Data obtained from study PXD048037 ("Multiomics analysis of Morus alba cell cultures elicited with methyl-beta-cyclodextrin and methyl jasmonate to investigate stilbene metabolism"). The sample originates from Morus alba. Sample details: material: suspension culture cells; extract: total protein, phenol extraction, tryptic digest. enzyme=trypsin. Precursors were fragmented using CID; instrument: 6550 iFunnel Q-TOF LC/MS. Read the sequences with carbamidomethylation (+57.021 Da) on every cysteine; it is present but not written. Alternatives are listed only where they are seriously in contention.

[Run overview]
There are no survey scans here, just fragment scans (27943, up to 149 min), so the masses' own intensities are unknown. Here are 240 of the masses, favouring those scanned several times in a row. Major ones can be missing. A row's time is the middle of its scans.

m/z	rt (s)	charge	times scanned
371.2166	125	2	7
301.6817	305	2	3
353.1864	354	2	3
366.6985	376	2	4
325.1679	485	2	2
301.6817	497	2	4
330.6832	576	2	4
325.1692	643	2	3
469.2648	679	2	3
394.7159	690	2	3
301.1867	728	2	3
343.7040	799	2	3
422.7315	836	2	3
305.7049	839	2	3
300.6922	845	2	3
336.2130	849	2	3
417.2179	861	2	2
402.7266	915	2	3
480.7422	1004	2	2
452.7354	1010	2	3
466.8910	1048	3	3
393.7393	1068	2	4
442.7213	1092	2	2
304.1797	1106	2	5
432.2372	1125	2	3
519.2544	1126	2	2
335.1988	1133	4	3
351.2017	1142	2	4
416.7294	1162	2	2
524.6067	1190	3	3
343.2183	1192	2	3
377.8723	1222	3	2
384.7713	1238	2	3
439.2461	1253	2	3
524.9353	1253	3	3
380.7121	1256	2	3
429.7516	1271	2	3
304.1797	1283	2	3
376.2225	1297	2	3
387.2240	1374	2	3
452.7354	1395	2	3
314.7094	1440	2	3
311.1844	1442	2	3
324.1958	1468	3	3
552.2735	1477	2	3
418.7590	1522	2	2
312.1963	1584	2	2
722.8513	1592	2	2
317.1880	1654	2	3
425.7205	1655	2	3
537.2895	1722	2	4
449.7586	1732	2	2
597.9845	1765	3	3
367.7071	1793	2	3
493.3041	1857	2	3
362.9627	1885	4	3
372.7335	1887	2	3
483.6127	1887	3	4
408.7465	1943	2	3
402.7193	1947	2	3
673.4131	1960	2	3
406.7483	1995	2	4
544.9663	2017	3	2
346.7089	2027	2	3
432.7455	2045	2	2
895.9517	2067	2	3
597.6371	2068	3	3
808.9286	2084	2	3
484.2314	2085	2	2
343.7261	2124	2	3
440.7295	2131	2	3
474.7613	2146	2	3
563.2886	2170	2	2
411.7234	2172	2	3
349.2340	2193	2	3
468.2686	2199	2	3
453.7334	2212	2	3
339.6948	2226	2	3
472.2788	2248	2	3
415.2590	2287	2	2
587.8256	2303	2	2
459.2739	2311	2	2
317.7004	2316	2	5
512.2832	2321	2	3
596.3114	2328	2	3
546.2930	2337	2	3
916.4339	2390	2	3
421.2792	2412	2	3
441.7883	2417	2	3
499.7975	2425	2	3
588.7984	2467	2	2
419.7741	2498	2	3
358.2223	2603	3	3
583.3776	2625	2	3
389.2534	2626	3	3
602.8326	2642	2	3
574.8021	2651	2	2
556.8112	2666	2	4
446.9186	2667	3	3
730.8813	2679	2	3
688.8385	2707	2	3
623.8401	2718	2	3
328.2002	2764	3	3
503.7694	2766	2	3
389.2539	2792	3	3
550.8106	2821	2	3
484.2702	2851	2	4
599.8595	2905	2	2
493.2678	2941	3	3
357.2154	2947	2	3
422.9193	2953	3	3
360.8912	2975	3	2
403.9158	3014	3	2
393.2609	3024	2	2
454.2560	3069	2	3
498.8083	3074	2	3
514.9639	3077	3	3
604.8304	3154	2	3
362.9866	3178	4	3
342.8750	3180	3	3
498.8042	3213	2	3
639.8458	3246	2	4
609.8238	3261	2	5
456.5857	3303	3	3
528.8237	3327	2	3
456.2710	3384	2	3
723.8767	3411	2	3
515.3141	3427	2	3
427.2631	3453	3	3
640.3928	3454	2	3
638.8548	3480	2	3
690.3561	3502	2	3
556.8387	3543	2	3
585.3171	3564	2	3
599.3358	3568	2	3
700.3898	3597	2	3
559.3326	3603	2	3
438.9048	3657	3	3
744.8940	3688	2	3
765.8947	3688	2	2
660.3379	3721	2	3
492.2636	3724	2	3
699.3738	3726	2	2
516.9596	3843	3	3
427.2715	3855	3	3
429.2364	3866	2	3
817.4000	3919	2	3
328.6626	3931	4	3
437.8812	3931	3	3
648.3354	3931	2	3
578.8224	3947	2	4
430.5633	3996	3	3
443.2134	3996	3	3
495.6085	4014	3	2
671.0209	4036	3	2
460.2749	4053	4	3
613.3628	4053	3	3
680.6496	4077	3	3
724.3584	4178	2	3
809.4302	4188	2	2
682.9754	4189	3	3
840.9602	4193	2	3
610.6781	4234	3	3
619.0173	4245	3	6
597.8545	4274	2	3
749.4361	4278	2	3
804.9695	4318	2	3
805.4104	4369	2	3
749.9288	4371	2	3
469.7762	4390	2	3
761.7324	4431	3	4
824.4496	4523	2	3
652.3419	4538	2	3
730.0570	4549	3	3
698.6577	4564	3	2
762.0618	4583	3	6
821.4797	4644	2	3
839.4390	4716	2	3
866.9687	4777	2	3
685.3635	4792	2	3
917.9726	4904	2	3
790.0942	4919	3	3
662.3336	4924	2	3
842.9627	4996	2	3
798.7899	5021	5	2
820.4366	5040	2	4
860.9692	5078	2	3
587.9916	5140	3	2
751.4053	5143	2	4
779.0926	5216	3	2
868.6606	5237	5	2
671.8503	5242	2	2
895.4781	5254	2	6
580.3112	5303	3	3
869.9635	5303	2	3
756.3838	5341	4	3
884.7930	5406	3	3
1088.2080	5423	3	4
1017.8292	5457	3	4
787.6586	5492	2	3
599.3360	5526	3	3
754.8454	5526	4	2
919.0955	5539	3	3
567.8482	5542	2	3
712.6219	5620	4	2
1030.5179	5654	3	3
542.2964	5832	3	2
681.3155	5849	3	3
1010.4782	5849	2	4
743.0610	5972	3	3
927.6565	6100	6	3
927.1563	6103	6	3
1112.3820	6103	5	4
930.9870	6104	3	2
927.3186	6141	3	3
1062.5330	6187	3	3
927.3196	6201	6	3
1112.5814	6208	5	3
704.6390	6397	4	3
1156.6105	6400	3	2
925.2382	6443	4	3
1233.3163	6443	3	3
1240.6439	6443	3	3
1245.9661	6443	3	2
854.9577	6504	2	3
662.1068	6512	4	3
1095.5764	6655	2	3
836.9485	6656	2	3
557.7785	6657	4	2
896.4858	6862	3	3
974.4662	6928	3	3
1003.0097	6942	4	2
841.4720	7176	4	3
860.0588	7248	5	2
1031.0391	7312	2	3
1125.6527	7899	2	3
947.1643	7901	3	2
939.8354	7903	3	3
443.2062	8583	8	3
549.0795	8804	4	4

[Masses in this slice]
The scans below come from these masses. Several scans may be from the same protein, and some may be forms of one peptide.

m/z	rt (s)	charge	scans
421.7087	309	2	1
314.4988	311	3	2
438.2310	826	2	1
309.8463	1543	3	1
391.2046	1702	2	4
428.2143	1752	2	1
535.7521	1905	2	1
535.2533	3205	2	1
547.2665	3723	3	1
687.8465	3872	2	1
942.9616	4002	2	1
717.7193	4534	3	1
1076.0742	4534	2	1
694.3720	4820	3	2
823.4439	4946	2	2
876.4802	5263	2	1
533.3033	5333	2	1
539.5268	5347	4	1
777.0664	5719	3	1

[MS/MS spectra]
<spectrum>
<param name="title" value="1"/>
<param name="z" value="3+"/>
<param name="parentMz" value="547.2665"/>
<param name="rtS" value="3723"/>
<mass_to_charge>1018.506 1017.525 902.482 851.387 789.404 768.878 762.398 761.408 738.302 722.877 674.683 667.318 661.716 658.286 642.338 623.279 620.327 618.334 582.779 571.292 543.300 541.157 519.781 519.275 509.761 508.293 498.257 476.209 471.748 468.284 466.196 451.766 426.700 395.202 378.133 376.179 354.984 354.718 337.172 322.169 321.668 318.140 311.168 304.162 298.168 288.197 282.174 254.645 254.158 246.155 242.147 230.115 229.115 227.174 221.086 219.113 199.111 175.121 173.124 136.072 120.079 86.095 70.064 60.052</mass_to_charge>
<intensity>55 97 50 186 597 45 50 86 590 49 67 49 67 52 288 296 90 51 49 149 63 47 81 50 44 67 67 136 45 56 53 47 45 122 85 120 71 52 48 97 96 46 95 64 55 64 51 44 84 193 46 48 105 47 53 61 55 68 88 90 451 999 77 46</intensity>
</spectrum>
Peak annotations: y1 +R (175.12), y2 +A (246.16), y4 +DD (476.21), y5 +F (623.28), y6 +D (738.30), y7 +I (851.39), b2 +RP (254.16), b5 +PGY (571.29), b6 +A (642.34), b6++ (321.67), b7 +F (789.40), b7++ (395.20), b8 +I (902.48), b9 +D (1017.53), a5 (543.30), a7 (761.41), AF internal (219.11), immonium P (70.06), immonium L/I (86.10), immonium F (120.08)
Call: RPPGYAFIDFDDAR, secure

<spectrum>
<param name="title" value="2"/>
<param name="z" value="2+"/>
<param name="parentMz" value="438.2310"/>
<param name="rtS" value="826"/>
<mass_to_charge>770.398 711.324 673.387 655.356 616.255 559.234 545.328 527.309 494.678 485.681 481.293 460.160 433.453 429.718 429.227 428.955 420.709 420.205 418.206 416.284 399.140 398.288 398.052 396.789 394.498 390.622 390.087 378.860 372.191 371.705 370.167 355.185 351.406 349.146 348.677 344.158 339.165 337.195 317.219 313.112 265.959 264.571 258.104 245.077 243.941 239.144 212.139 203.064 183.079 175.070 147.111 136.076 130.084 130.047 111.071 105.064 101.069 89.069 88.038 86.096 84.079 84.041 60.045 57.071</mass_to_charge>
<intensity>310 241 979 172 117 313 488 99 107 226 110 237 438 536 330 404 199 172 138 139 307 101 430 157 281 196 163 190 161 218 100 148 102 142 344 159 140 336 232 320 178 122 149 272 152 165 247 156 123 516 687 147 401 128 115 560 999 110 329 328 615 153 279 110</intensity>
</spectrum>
Peak annotations: y1 +K (147.11), y3 +GL (317.22), y4 +V (416.28), y5 +E (545.33), y6 +Q (673.39), y6++ (337.20), b2 +DS (203.06), b4 +QE (460.16), b5 +V (559.23), b6 +G (616.26), y1-NH3 (130.08), y5-H2O (527.31), y7-H2O++ (371.71), y7-NH3++ (372.19), b3-H2O (313.11), b7-H2O (711.32), a1 (88.04), a2 (175.07), precursor-H2O++ (429.23), precursor-NH3++ (429.72), immonium S (60.05), immonium K-NH3 (84.08), immonium L/I (86.10), immonium Q (101.07)
Call: DSQEVGLK, probable

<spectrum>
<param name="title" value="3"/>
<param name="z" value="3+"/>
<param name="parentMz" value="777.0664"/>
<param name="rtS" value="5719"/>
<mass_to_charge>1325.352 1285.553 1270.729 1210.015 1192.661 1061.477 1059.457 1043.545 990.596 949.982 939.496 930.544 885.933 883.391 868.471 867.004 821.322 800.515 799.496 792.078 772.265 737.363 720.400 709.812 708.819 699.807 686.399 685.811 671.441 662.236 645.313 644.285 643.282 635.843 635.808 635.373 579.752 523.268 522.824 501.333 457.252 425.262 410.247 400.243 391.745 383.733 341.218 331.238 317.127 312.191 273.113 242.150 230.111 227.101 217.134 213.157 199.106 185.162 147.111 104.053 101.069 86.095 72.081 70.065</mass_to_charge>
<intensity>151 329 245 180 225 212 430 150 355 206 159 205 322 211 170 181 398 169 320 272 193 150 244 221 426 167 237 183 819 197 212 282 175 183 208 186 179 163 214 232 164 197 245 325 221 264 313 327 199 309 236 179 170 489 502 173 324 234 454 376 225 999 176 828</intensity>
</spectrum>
Peak annotations: no ion series assigned
Call: none found
Some peaks fit a peptide that may have been co-isolated: VLGASMCGPDAPEIMQGIAVALK, charge 3, m/z 776.74; its peaks: y1 (147.11), b4 (341.22), y7 (671.44), y9 (930.54), b11 (1059.46), b13 (1285.55)

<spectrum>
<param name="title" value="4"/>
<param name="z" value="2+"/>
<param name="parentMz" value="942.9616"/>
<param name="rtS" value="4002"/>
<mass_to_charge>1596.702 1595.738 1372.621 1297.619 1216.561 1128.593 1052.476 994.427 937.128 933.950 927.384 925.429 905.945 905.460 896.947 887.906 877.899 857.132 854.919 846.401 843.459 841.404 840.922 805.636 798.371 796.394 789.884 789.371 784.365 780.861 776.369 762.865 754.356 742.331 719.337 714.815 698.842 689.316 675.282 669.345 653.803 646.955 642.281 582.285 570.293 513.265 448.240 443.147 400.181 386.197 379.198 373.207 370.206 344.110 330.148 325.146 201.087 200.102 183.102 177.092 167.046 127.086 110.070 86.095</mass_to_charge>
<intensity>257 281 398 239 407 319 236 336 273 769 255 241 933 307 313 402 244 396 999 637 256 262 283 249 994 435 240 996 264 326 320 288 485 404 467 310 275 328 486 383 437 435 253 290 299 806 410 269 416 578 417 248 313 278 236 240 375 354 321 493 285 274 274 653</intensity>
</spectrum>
Peak annotations: y5 (448.24), y12 (1216.56), b2 +AE (201.09), b4 +AQ (400.18), b5 +I (513.27), b6 +G (570.29), b7 +V (669.35), b10 +DMH (1052.48), b14++ (719.34), b15++ +S (762.87), b16 +A (1595.74), b16++ (798.37), b17++ +L (854.92), b18++ +T (905.46), y13-H2O (1297.62), b13-NH3++ (653.80), b15-NH3++ (754.36), b16-H2O++ (789.37), b17-NH3++ (846.40), b18-NH3++ (896.95), precursor-H2O++ (933.95), AQ internal (200.10), AQIG internal (370.21), SALT internal (373.21), immonium L/I (86.10), immonium H (110.07)
Call: AEAQIGVDMHSALNSALTG, secure

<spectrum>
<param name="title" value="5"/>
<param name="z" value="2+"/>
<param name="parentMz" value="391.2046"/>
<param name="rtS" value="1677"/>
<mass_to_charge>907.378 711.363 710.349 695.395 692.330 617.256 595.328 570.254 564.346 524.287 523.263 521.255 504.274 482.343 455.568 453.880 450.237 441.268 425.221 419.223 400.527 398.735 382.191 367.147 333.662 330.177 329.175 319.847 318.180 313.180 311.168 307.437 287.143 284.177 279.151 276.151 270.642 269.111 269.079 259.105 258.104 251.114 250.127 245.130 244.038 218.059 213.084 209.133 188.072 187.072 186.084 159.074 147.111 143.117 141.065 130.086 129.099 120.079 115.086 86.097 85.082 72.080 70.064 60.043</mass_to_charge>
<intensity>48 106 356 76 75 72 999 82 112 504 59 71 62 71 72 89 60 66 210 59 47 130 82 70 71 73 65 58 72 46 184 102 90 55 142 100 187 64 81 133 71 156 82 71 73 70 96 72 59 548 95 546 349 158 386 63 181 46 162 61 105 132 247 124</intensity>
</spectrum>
Peak annotations: y1 +K (147.11), y3 +FM (425.22), y4 +V (524.29), y5 +A (595.33), y6 +D (710.35), b2 +AD (187.07), b3 +A (258.10), y1-NH3 (130.09), y6-H2O (692.33), a2 (159.07), precursor-H2O++ (382.19), AVF internal (318.18), immonium V (72.08), immonium F (120.08)
Call: ADAVFMK, probable

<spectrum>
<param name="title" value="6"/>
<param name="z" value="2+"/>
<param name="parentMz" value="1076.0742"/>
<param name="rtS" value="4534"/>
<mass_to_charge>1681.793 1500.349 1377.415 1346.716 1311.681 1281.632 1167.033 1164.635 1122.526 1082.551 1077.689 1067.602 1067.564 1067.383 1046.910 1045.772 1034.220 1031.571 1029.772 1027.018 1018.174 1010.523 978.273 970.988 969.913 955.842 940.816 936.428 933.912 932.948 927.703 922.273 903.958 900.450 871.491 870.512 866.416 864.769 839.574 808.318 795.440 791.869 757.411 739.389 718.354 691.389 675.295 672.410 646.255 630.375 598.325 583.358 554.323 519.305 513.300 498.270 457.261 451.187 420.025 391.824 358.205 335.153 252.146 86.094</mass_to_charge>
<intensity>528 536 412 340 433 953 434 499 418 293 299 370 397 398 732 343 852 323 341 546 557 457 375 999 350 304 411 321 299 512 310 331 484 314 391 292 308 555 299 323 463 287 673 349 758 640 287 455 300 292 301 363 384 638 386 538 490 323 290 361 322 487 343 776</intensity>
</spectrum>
Peak annotations: y2 +CR (335.15), y6 (718.35), y11 (1281.63), y18++ (970.99), b8 (757.41), b9 +L (870.51), y19-H2O++ (1010.52), precursor-NH3++ (1067.56), PHSE internal (451.19), immonium L/I (86.09)
Call: IPLFSAAGLPHSEIAAQICR, probable

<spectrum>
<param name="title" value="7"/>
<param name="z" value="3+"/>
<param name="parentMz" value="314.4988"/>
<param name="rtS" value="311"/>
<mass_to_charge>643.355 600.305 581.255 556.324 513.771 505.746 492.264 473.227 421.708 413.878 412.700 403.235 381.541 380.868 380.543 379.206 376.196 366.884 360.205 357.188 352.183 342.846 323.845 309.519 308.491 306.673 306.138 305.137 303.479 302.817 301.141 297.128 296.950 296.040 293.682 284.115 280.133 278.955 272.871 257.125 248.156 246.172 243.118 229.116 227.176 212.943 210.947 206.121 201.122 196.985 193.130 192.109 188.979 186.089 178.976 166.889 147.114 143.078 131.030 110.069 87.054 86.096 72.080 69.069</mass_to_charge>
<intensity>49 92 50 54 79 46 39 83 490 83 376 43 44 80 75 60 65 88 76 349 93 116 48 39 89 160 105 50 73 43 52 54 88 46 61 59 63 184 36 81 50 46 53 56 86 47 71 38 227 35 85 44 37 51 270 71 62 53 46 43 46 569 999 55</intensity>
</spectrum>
Peak annotations: y3 +NSR (376.20), y4++ +H (257.13), y6++ +LS (357.19), y7++ +E (421.71), b2 +VE (229.12), y7-H2O++ (412.70), a2 (201.12), precursor-H2O+++ (308.49), immonium V (72.08), immonium L/I (86.10), immonium N (87.05), immonium H (110.07)
Call: VELSHNSR, favoured

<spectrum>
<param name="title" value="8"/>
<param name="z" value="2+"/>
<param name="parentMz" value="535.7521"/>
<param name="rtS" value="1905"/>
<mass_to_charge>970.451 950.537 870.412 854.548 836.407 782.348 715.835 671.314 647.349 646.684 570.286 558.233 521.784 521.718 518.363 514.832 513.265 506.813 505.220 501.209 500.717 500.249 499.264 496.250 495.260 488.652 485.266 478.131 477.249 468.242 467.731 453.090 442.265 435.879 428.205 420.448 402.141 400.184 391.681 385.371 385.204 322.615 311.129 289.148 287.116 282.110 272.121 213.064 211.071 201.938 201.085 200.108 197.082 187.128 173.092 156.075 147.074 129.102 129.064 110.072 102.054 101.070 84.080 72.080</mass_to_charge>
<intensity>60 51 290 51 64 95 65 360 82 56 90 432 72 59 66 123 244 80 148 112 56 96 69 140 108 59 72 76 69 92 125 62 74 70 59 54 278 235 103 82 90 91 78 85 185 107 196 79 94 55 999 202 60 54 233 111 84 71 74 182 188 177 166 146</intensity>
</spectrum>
Compared with scan 4, the neutral mass is about 814.42 Da lighter. Recurring here: scan 4's b2, b4, b5 and b6. Shifted by that mass: that scan's y12 to 402.14 (y3 here).
Peak annotations: y1 +H (156.08), y2 +M (287.12), y3 +D (402.14), y4 +V (501.21), y5 +G (558.23), y6 +I (671.31), y8 +AQ (870.41), b2 +AE (201.09), b3 +A (272.12), b4 +Q (400.18), b5 +I (513.27), b6 +G (570.29), y7-NH3 (782.35), y7-NH3++ (391.68), b5-H2O (495.26), a2 (173.09), a5 (485.27), IGVD internal (385.20), immonium V (72.08), immonium Q (101.07), immonium E (102.05), immonium H (110.07)
Call: AEAQIGVDMH, secure

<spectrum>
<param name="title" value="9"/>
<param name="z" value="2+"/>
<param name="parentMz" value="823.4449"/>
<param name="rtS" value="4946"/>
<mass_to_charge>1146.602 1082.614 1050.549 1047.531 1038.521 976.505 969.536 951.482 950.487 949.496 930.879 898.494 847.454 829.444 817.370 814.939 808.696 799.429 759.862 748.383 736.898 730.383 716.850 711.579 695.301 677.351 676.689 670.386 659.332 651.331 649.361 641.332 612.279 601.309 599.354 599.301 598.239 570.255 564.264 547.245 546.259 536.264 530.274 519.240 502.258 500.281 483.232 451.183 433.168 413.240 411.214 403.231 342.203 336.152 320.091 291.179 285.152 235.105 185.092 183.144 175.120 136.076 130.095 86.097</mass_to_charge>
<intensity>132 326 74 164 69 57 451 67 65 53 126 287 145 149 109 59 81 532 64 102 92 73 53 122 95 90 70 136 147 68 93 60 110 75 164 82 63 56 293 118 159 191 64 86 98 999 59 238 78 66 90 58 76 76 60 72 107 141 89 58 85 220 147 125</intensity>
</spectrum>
Peak annotations: y1 +R (175.12), y3 +LD (403.23), y4 +P (500.28), y5 +V (599.35), y6 +A (670.39), y7 +E (799.43), y8 +V (898.49), y9 +A (969.54), y10 +I (1082.61), b2 +SF (235.11), b3 +T (336.15), b4 +D (451.18), b5 +I (564.26), b6 +I (677.35), b7 +A (748.38), b8 +V (847.45), b9 +E (976.51), b10 +A (1047.53), b11 +V (1146.60), b4-H2O (433.17), b5-H2O (546.26), b6-H2O (659.33), b7-H2O (730.38), b8-H2O (829.44), precursor-NH3++ (814.94), DII internal (342.20), DIIA internal (413.24), immonium L/I (86.10)
Call: SFTDIIAVEAVPLDR, secure

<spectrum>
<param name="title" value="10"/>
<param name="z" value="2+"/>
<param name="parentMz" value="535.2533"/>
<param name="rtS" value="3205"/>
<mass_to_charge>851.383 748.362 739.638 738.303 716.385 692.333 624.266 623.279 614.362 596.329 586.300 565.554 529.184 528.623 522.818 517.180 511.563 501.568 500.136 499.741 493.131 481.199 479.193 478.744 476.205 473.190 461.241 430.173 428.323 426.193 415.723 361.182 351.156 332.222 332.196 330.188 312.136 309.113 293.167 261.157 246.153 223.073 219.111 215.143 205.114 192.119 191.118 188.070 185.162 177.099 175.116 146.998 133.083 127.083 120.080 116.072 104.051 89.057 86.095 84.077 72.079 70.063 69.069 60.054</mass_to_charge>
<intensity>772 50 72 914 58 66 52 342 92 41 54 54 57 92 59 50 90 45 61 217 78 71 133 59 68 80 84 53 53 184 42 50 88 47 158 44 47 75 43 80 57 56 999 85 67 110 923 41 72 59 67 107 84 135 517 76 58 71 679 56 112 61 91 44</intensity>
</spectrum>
Relative to scan 1, the neutral mass is about 570.29 Da lighter. The peaks in common include scan 1's y1, y2, y4, y5, y6 and y7. Shifted by that mass: scan 1's b8 to 332.20 (b3 here).
Peak annotations: y1 +R (175.12), y2 +A (246.15), y3 +D (361.18), y4 +D (476.21), y5 +F (623.28), y5++ (312.14), y6 +D (738.30), y7 +I (851.38), y7++ (426.19), y8++ +F (499.74), b2 +AF (219.11), b3 +I (332.20), a2 (191.12), FI internal (261.16), immonium L/I (86.10), immonium F (120.08)
Call: AFIDFDDAR, secure

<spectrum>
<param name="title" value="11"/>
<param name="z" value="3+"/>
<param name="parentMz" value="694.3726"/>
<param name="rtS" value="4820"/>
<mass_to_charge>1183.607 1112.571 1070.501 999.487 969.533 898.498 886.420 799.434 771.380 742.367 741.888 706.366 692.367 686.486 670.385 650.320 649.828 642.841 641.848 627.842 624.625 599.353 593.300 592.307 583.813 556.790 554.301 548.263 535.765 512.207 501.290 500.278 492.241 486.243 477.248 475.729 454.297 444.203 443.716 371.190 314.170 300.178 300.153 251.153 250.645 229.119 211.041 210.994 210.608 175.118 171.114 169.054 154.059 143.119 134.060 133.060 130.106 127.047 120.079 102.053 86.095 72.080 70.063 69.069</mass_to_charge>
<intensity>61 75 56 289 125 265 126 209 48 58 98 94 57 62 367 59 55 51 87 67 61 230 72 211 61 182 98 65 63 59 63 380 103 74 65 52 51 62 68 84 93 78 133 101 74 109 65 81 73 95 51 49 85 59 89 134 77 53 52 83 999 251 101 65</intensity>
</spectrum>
Relative to scan 9, this peptide measures about 435.22 Da heavier. The peaks in common include that scan's y1, y4, y5, y6, y7, y8 and y9. Shifted by that mass: that scan's b3 to 771.38 (b7 here), b4 to 886.42 (b8 here), b5 to 999.49 (b9 here), b6 to 1112.57 (b10 here), b7 to 1183.61 (b11 here).
Peak annotations: y1 +R (175.12), y4 +PLD (500.28), y4++ (250.65), y5 +V (599.35), y5++ (300.18), y6 +A (670.39), y7 +E (799.43), y8 +V (898.50), y9 +A (969.53), b2 +IH (251.15), b7 (771.38), b8 +D (886.42), b9 +I (999.49), b10 +I (1112.57), b10++ (556.79), b11 +A (1183.61), b11++ (592.31), b12++ +V (641.85), b13++ +E (706.37), b14++ +A (741.89), AV-CO internal (143.12), AV internal (171.11), DI internal (229.12), AVE internal (300.15), AVEA internal (371.19), immonium P (70.06), immonium V (72.08), immonium L/I (86.10), immonium F (120.08)
Call: IHANSFTDIIAVEAVPLDR, secure

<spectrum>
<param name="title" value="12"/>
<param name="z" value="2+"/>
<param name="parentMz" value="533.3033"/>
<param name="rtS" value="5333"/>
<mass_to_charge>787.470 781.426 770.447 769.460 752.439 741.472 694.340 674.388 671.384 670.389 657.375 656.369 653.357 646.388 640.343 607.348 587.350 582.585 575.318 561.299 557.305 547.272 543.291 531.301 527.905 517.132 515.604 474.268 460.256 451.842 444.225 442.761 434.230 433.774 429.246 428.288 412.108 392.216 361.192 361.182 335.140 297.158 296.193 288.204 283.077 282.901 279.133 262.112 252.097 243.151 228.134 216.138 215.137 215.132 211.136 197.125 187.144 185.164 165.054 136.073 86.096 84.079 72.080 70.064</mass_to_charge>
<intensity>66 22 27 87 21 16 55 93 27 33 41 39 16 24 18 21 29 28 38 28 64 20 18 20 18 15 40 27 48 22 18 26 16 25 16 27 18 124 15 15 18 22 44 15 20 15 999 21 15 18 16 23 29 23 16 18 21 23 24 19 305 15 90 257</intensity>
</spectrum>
Peak annotations: y2 +PY (279.13), y3 +L (392.22), b2 +LT (215.14), b5 +VNF (575.32), b6 +V (674.39), b7 +L (787.47), b2-H2O (197.13), b3-H2O (296.19), b5-H2O (557.31), b6-H2O (656.37), b7-H2O (769.46), b7-NH3 (770.45), a2 (187.14), a6 (646.39), VNFV internal (460.26), NFVL internal (474.27), immonium P (70.06), immonium V (72.08), immonium L/I (86.10), immonium Y (136.07)
Call: LTVNFVLPY, probable

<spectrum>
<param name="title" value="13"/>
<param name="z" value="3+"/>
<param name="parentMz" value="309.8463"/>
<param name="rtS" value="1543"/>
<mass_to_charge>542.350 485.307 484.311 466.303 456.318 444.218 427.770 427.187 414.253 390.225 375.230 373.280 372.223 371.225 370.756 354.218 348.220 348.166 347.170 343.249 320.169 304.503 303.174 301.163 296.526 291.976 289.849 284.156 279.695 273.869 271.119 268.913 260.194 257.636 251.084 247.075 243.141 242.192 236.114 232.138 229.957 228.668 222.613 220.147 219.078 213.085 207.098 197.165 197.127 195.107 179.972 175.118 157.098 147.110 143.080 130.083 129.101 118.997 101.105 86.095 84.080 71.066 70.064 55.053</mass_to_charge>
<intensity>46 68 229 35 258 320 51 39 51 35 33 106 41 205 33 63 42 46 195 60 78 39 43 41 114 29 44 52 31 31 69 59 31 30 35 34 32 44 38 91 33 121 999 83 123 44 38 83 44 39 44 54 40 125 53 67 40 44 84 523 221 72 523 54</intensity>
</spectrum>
Peak annotations: no ion series assigned
Call: unknown

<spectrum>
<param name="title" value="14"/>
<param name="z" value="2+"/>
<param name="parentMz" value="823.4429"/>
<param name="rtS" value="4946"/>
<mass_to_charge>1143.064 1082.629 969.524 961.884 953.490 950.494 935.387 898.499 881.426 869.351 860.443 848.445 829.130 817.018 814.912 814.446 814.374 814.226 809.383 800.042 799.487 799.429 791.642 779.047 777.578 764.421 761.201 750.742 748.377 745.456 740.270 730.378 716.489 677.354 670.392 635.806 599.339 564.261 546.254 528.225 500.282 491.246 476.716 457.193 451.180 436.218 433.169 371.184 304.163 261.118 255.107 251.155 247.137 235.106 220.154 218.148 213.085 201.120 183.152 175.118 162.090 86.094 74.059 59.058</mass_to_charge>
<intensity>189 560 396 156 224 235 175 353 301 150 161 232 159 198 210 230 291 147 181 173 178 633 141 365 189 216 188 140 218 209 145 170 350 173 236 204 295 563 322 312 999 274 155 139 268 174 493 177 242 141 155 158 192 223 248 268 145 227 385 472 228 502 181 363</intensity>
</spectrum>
Same precursor as scan 9 and at about the same time. Shared peaks include scan 9's b7, y1, y4, y6, y7, y8, y9 and y10.
Peak annotations: y1 +R (175.12), y4 +PLD (500.28), y5 +V (599.34), y6 +A (670.39), y7 +E (799.43), y8 +V (898.50), y9 +A (969.52), y10 +I (1082.63), b2 +SF (235.11), b4 +TD (451.18), b5 +I (564.26), b6 +I (677.35), b7 +A (748.38), b4-H2O (433.17), b5-H2O (546.25), b7-H2O (730.38), precursor-H2O++ (814.45), immonium T (74.06), immonium L/I (86.09)
Call: SFTDIIAVEAVPLDR, secure

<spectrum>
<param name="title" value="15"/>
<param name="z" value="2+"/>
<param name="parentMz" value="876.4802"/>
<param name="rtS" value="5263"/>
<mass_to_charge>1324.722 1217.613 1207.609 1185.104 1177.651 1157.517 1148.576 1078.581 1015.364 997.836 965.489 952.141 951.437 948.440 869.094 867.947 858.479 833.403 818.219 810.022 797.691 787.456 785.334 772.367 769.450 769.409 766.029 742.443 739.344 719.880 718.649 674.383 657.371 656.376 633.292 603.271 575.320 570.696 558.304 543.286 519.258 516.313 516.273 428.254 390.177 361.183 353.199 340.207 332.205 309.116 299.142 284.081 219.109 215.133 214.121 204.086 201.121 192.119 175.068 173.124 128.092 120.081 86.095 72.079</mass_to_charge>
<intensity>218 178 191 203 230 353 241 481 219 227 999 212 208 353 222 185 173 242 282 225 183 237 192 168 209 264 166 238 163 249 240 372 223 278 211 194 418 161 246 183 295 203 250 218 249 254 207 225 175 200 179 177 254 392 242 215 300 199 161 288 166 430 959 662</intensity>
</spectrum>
Against scan 12, the neutral mass is about 686.35 Da heavier. The peaks in common include that scan's b5, b6 and b7. Moved by the same mass: scan 12's y2 to 965.49 (y9 here), y3 to 1078.58 (y10 here).
Peak annotations: y9 (965.49), y10 +L (1078.58), y11 +V (1177.65), y12 +F (1324.72), y13++ +N (719.88), y14++ +V (769.41), b4 (428.25), b5 +F (575.32), b6 +V (674.38), b7 +L (787.46), y2-NH3 (201.12), b6-H2O (656.38), b6-NH3 (657.37), b7-H2O (769.45), immonium V (72.08), immonium L/I (86.10), immonium F (120.08)
Call: LTVNFVLPYASELSAK, probable

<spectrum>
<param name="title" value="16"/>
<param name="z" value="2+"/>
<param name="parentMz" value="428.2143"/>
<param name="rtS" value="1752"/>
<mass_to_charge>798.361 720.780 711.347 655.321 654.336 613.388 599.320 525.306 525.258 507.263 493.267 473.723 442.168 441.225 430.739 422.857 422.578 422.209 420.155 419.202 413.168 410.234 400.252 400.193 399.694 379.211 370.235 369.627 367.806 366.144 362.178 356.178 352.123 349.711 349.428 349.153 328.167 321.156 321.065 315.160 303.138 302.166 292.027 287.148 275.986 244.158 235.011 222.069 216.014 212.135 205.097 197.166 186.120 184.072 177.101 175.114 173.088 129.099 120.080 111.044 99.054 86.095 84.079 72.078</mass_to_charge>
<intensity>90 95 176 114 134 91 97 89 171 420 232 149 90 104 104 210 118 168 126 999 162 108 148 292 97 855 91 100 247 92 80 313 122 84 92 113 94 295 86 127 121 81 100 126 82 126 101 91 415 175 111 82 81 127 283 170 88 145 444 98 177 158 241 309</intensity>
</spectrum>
Peak annotations: y1 +R (175.11), y3 +GF (379.21), y4 +Q (507.26), y5 +F (654.34), y6 +G (711.35), y6++ (356.18), y7++ +S (399.69), b4 (349.15), y3-NH3 (362.18), b3-H2O (184.07), precursor-H2O++ (419.20), immonium F (120.08)
Call: GSGFQGFR, probable

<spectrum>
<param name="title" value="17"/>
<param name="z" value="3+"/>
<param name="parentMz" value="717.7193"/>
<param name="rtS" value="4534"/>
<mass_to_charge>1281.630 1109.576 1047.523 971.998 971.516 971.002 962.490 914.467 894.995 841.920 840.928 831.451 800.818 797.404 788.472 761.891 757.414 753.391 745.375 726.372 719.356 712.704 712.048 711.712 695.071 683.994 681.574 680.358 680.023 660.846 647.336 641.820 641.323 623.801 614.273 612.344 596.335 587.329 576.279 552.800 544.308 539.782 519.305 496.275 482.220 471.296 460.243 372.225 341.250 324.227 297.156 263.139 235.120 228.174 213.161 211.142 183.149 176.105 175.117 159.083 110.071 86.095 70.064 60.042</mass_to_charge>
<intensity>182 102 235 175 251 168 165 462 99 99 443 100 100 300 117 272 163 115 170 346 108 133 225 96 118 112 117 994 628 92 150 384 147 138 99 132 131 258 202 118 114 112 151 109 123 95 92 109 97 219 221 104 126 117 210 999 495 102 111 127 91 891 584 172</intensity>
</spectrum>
The same neutral mass as scan 6, at another charge and at about the same time. Recurring here: that scan's b8, y11 and y18++.
Peak annotations: y1 +R (175.12), y5 (647.34), y7 +IA (831.45), y9 +SE (1047.52), y11 +PH (1281.63), y11++ (641.32), y13++ +GL (726.37), y14++ +A (761.89), y15++ +A (797.40), y16++ +S (840.93), y17++ +F (914.47), y18++ +L (971.00), y19+++ +P (680.02), b2 +IP (211.14), b3 +L (324.23), b4 +F (471.30), b8 (757.41), b12++ (596.34), b13++ +E (660.85), y14-NH3++ (753.39), y18-NH3++ (962.49), b12-H2O++ (587.33), a2 (183.15), precursor-H2O+++ (711.71), precursor-NH3+++ (712.05), PH internal (235.12), immonium P (70.06), immonium L/I (86.10), immonium H (110.07), y19+++ isotope (680.36)
Call: IPLFSAAGLPHSEIAAQICR, secure

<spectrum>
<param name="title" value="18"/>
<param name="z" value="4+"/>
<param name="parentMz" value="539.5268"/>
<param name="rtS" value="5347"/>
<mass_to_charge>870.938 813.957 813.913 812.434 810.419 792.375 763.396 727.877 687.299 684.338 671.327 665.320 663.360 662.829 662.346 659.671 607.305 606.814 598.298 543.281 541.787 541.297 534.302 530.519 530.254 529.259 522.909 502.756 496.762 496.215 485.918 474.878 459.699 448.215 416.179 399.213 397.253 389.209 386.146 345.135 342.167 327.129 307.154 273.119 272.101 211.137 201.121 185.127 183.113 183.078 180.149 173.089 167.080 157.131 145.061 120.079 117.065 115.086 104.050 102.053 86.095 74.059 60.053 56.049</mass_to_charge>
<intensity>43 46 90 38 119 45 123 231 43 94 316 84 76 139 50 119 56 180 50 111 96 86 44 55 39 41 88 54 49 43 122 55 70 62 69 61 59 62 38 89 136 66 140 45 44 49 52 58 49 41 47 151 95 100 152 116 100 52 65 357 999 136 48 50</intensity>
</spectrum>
Peak annotations: y1++ +K (74.06), y3 +HL (397.25), y5 +EH (663.36), y6 +F (810.42), y9++ +ASL (541.30), y10++ +M (606.81), y11++ +E (671.33), y12++ +I (727.88), y13++ +A (763.40), y14++ +T (813.91), b2 +GS (145.06), b4 +EA (345.14), b5 +A (416.18), b6 +L (529.26), y8-H2O++ (496.76), y10-NH3++ (598.30), y11-NH3++ (662.83), b4-H2O (327.13), a2 (117.07), SL-H2O internal (183.11), AL internal (185.13), SL internal (201.12), immonium L/I (86.10), immonium F (120.08)
Call: GSEAALTAIEMASLFEHHLK, secure

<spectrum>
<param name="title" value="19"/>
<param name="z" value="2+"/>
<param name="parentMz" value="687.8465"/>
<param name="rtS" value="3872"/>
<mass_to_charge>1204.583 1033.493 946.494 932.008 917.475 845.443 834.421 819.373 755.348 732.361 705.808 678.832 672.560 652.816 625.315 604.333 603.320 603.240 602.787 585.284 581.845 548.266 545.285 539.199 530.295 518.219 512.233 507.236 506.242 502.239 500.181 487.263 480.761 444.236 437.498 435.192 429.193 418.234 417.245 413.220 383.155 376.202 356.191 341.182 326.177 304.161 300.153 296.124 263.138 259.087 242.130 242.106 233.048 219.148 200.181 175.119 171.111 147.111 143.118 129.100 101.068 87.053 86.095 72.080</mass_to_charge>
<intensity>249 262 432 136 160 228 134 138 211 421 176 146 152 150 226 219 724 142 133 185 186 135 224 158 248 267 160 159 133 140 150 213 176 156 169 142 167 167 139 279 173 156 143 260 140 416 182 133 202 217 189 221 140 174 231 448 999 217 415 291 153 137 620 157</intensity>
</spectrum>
Peak annotations: no ion series assigned
Call: unassigned

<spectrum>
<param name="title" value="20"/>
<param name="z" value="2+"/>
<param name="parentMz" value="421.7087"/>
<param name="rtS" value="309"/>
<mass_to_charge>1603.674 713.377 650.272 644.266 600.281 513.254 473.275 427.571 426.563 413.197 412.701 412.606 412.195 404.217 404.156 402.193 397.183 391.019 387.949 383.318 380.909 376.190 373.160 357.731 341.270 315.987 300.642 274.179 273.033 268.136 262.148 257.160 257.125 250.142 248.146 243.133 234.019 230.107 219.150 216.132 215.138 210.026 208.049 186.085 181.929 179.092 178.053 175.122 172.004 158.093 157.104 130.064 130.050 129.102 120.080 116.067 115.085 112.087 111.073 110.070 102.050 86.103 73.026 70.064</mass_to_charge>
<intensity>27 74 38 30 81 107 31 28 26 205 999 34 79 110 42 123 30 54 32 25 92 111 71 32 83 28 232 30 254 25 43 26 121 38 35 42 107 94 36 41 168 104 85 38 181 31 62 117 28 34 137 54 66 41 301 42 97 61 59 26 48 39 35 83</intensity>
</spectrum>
Peak annotations: y2 +SR (262.15), y3 +N (376.19), y4 +H (513.25), y4++ (257.13), y5 +S (600.28), y5++ (300.64), y6 +L (713.38), b2 +EL (243.13), y1-NH3 (158.09), b6-H2O (650.27), a2 (215.14), precursor-H2O++ (412.70), precursor-NH3++ (413.20), immonium H (110.07), immonium R-NH3 (112.09)
Call: ELSHNSR, secure

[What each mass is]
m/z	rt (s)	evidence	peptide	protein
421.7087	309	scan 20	ELSHNSR	Serine/arginine-rich splicing factor 7 (W9SK82)
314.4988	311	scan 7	VELSHNSR (uncertain)	Serine/arginine-rich splicing factor 7 (W9SK82), if the peptide is right
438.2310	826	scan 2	DSQEVGLK	YTH domain-containing family protein (W9QYM7)
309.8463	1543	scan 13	no label	-
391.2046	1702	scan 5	ADAVFMK	Caffeic acid 3-O-methyltransferase (W9R5L1)
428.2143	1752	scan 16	GSGFQGFR	Caffeic acid 3-O-methyltransferase (W9R5L1)
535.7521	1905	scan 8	AEAQIGVDMH	ATP synthase subunit delta', mitochondrial (W9QU14)
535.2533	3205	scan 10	AFIDFDDAR	Serine/arginine-rich splicing factor 7 (W9SK82)
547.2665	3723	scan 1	RPPGYAFIDFDDAR	Serine/arginine-rich splicing factor 7 (W9SK82)
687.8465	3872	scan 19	no label	-
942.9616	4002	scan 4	AEAQIGVDMHSALNSALTG	ATP synthase subunit delta', mitochondrial (W9QU14)
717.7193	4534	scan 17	IPLFSAAGLPHSEIAAQICR	V-type proton ATPase subunit (W9QL95)
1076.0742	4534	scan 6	IPLFSAAGLPHSEIAAQICR	V-type proton ATPase subunit (W9QL95)
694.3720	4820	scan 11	IHANSFTDIIAVEAVPLDR	ATP synthase subunit delta', mitochondrial (W9QU14)
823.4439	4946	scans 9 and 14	SFTDIIAVEAVPLDR	ATP synthase subunit delta', mitochondrial (W9QU14)
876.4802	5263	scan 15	LTVNFVLPYASELSAK	ATP synthase subunit delta', mitochondrial (W9QU14)
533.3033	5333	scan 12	LTVNFVLPY	ATP synthase subunit delta', mitochondrial (W9QU14)
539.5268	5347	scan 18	GSEAALTAIEMASLFEHHLK	6,7-dimethyl-8-ribityllumazine synthase, chloroplastic (W9SAX0)
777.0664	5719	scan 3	no label	-

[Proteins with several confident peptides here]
- Scans 1, 10 and 20: 3 peptides of Serine/arginine-rich splicing factor 7 (L484_019856, W9SK82, Morus notabilis). These scans cover residues 36-49 and 67-73 of its 187 residues. Scan 7 may belong here too.
- Scans 4, 8, 9, 11, 12, 14 and 15: 6 peptides of ATP synthase subunit delta', mitochondrial (L484_008025, W9QU14, Morus notabilis). These scans cover residues 72-87, 139-157 and 184-202 of its 202 residues.
- Scans 5 and 16: 2 peptides of Caffeic acid 3-O-methyltransferase (L484_003471, W9R5L1, Morus notabilis). These scans cover residues 23-29 and 124-131 of its 149 residues.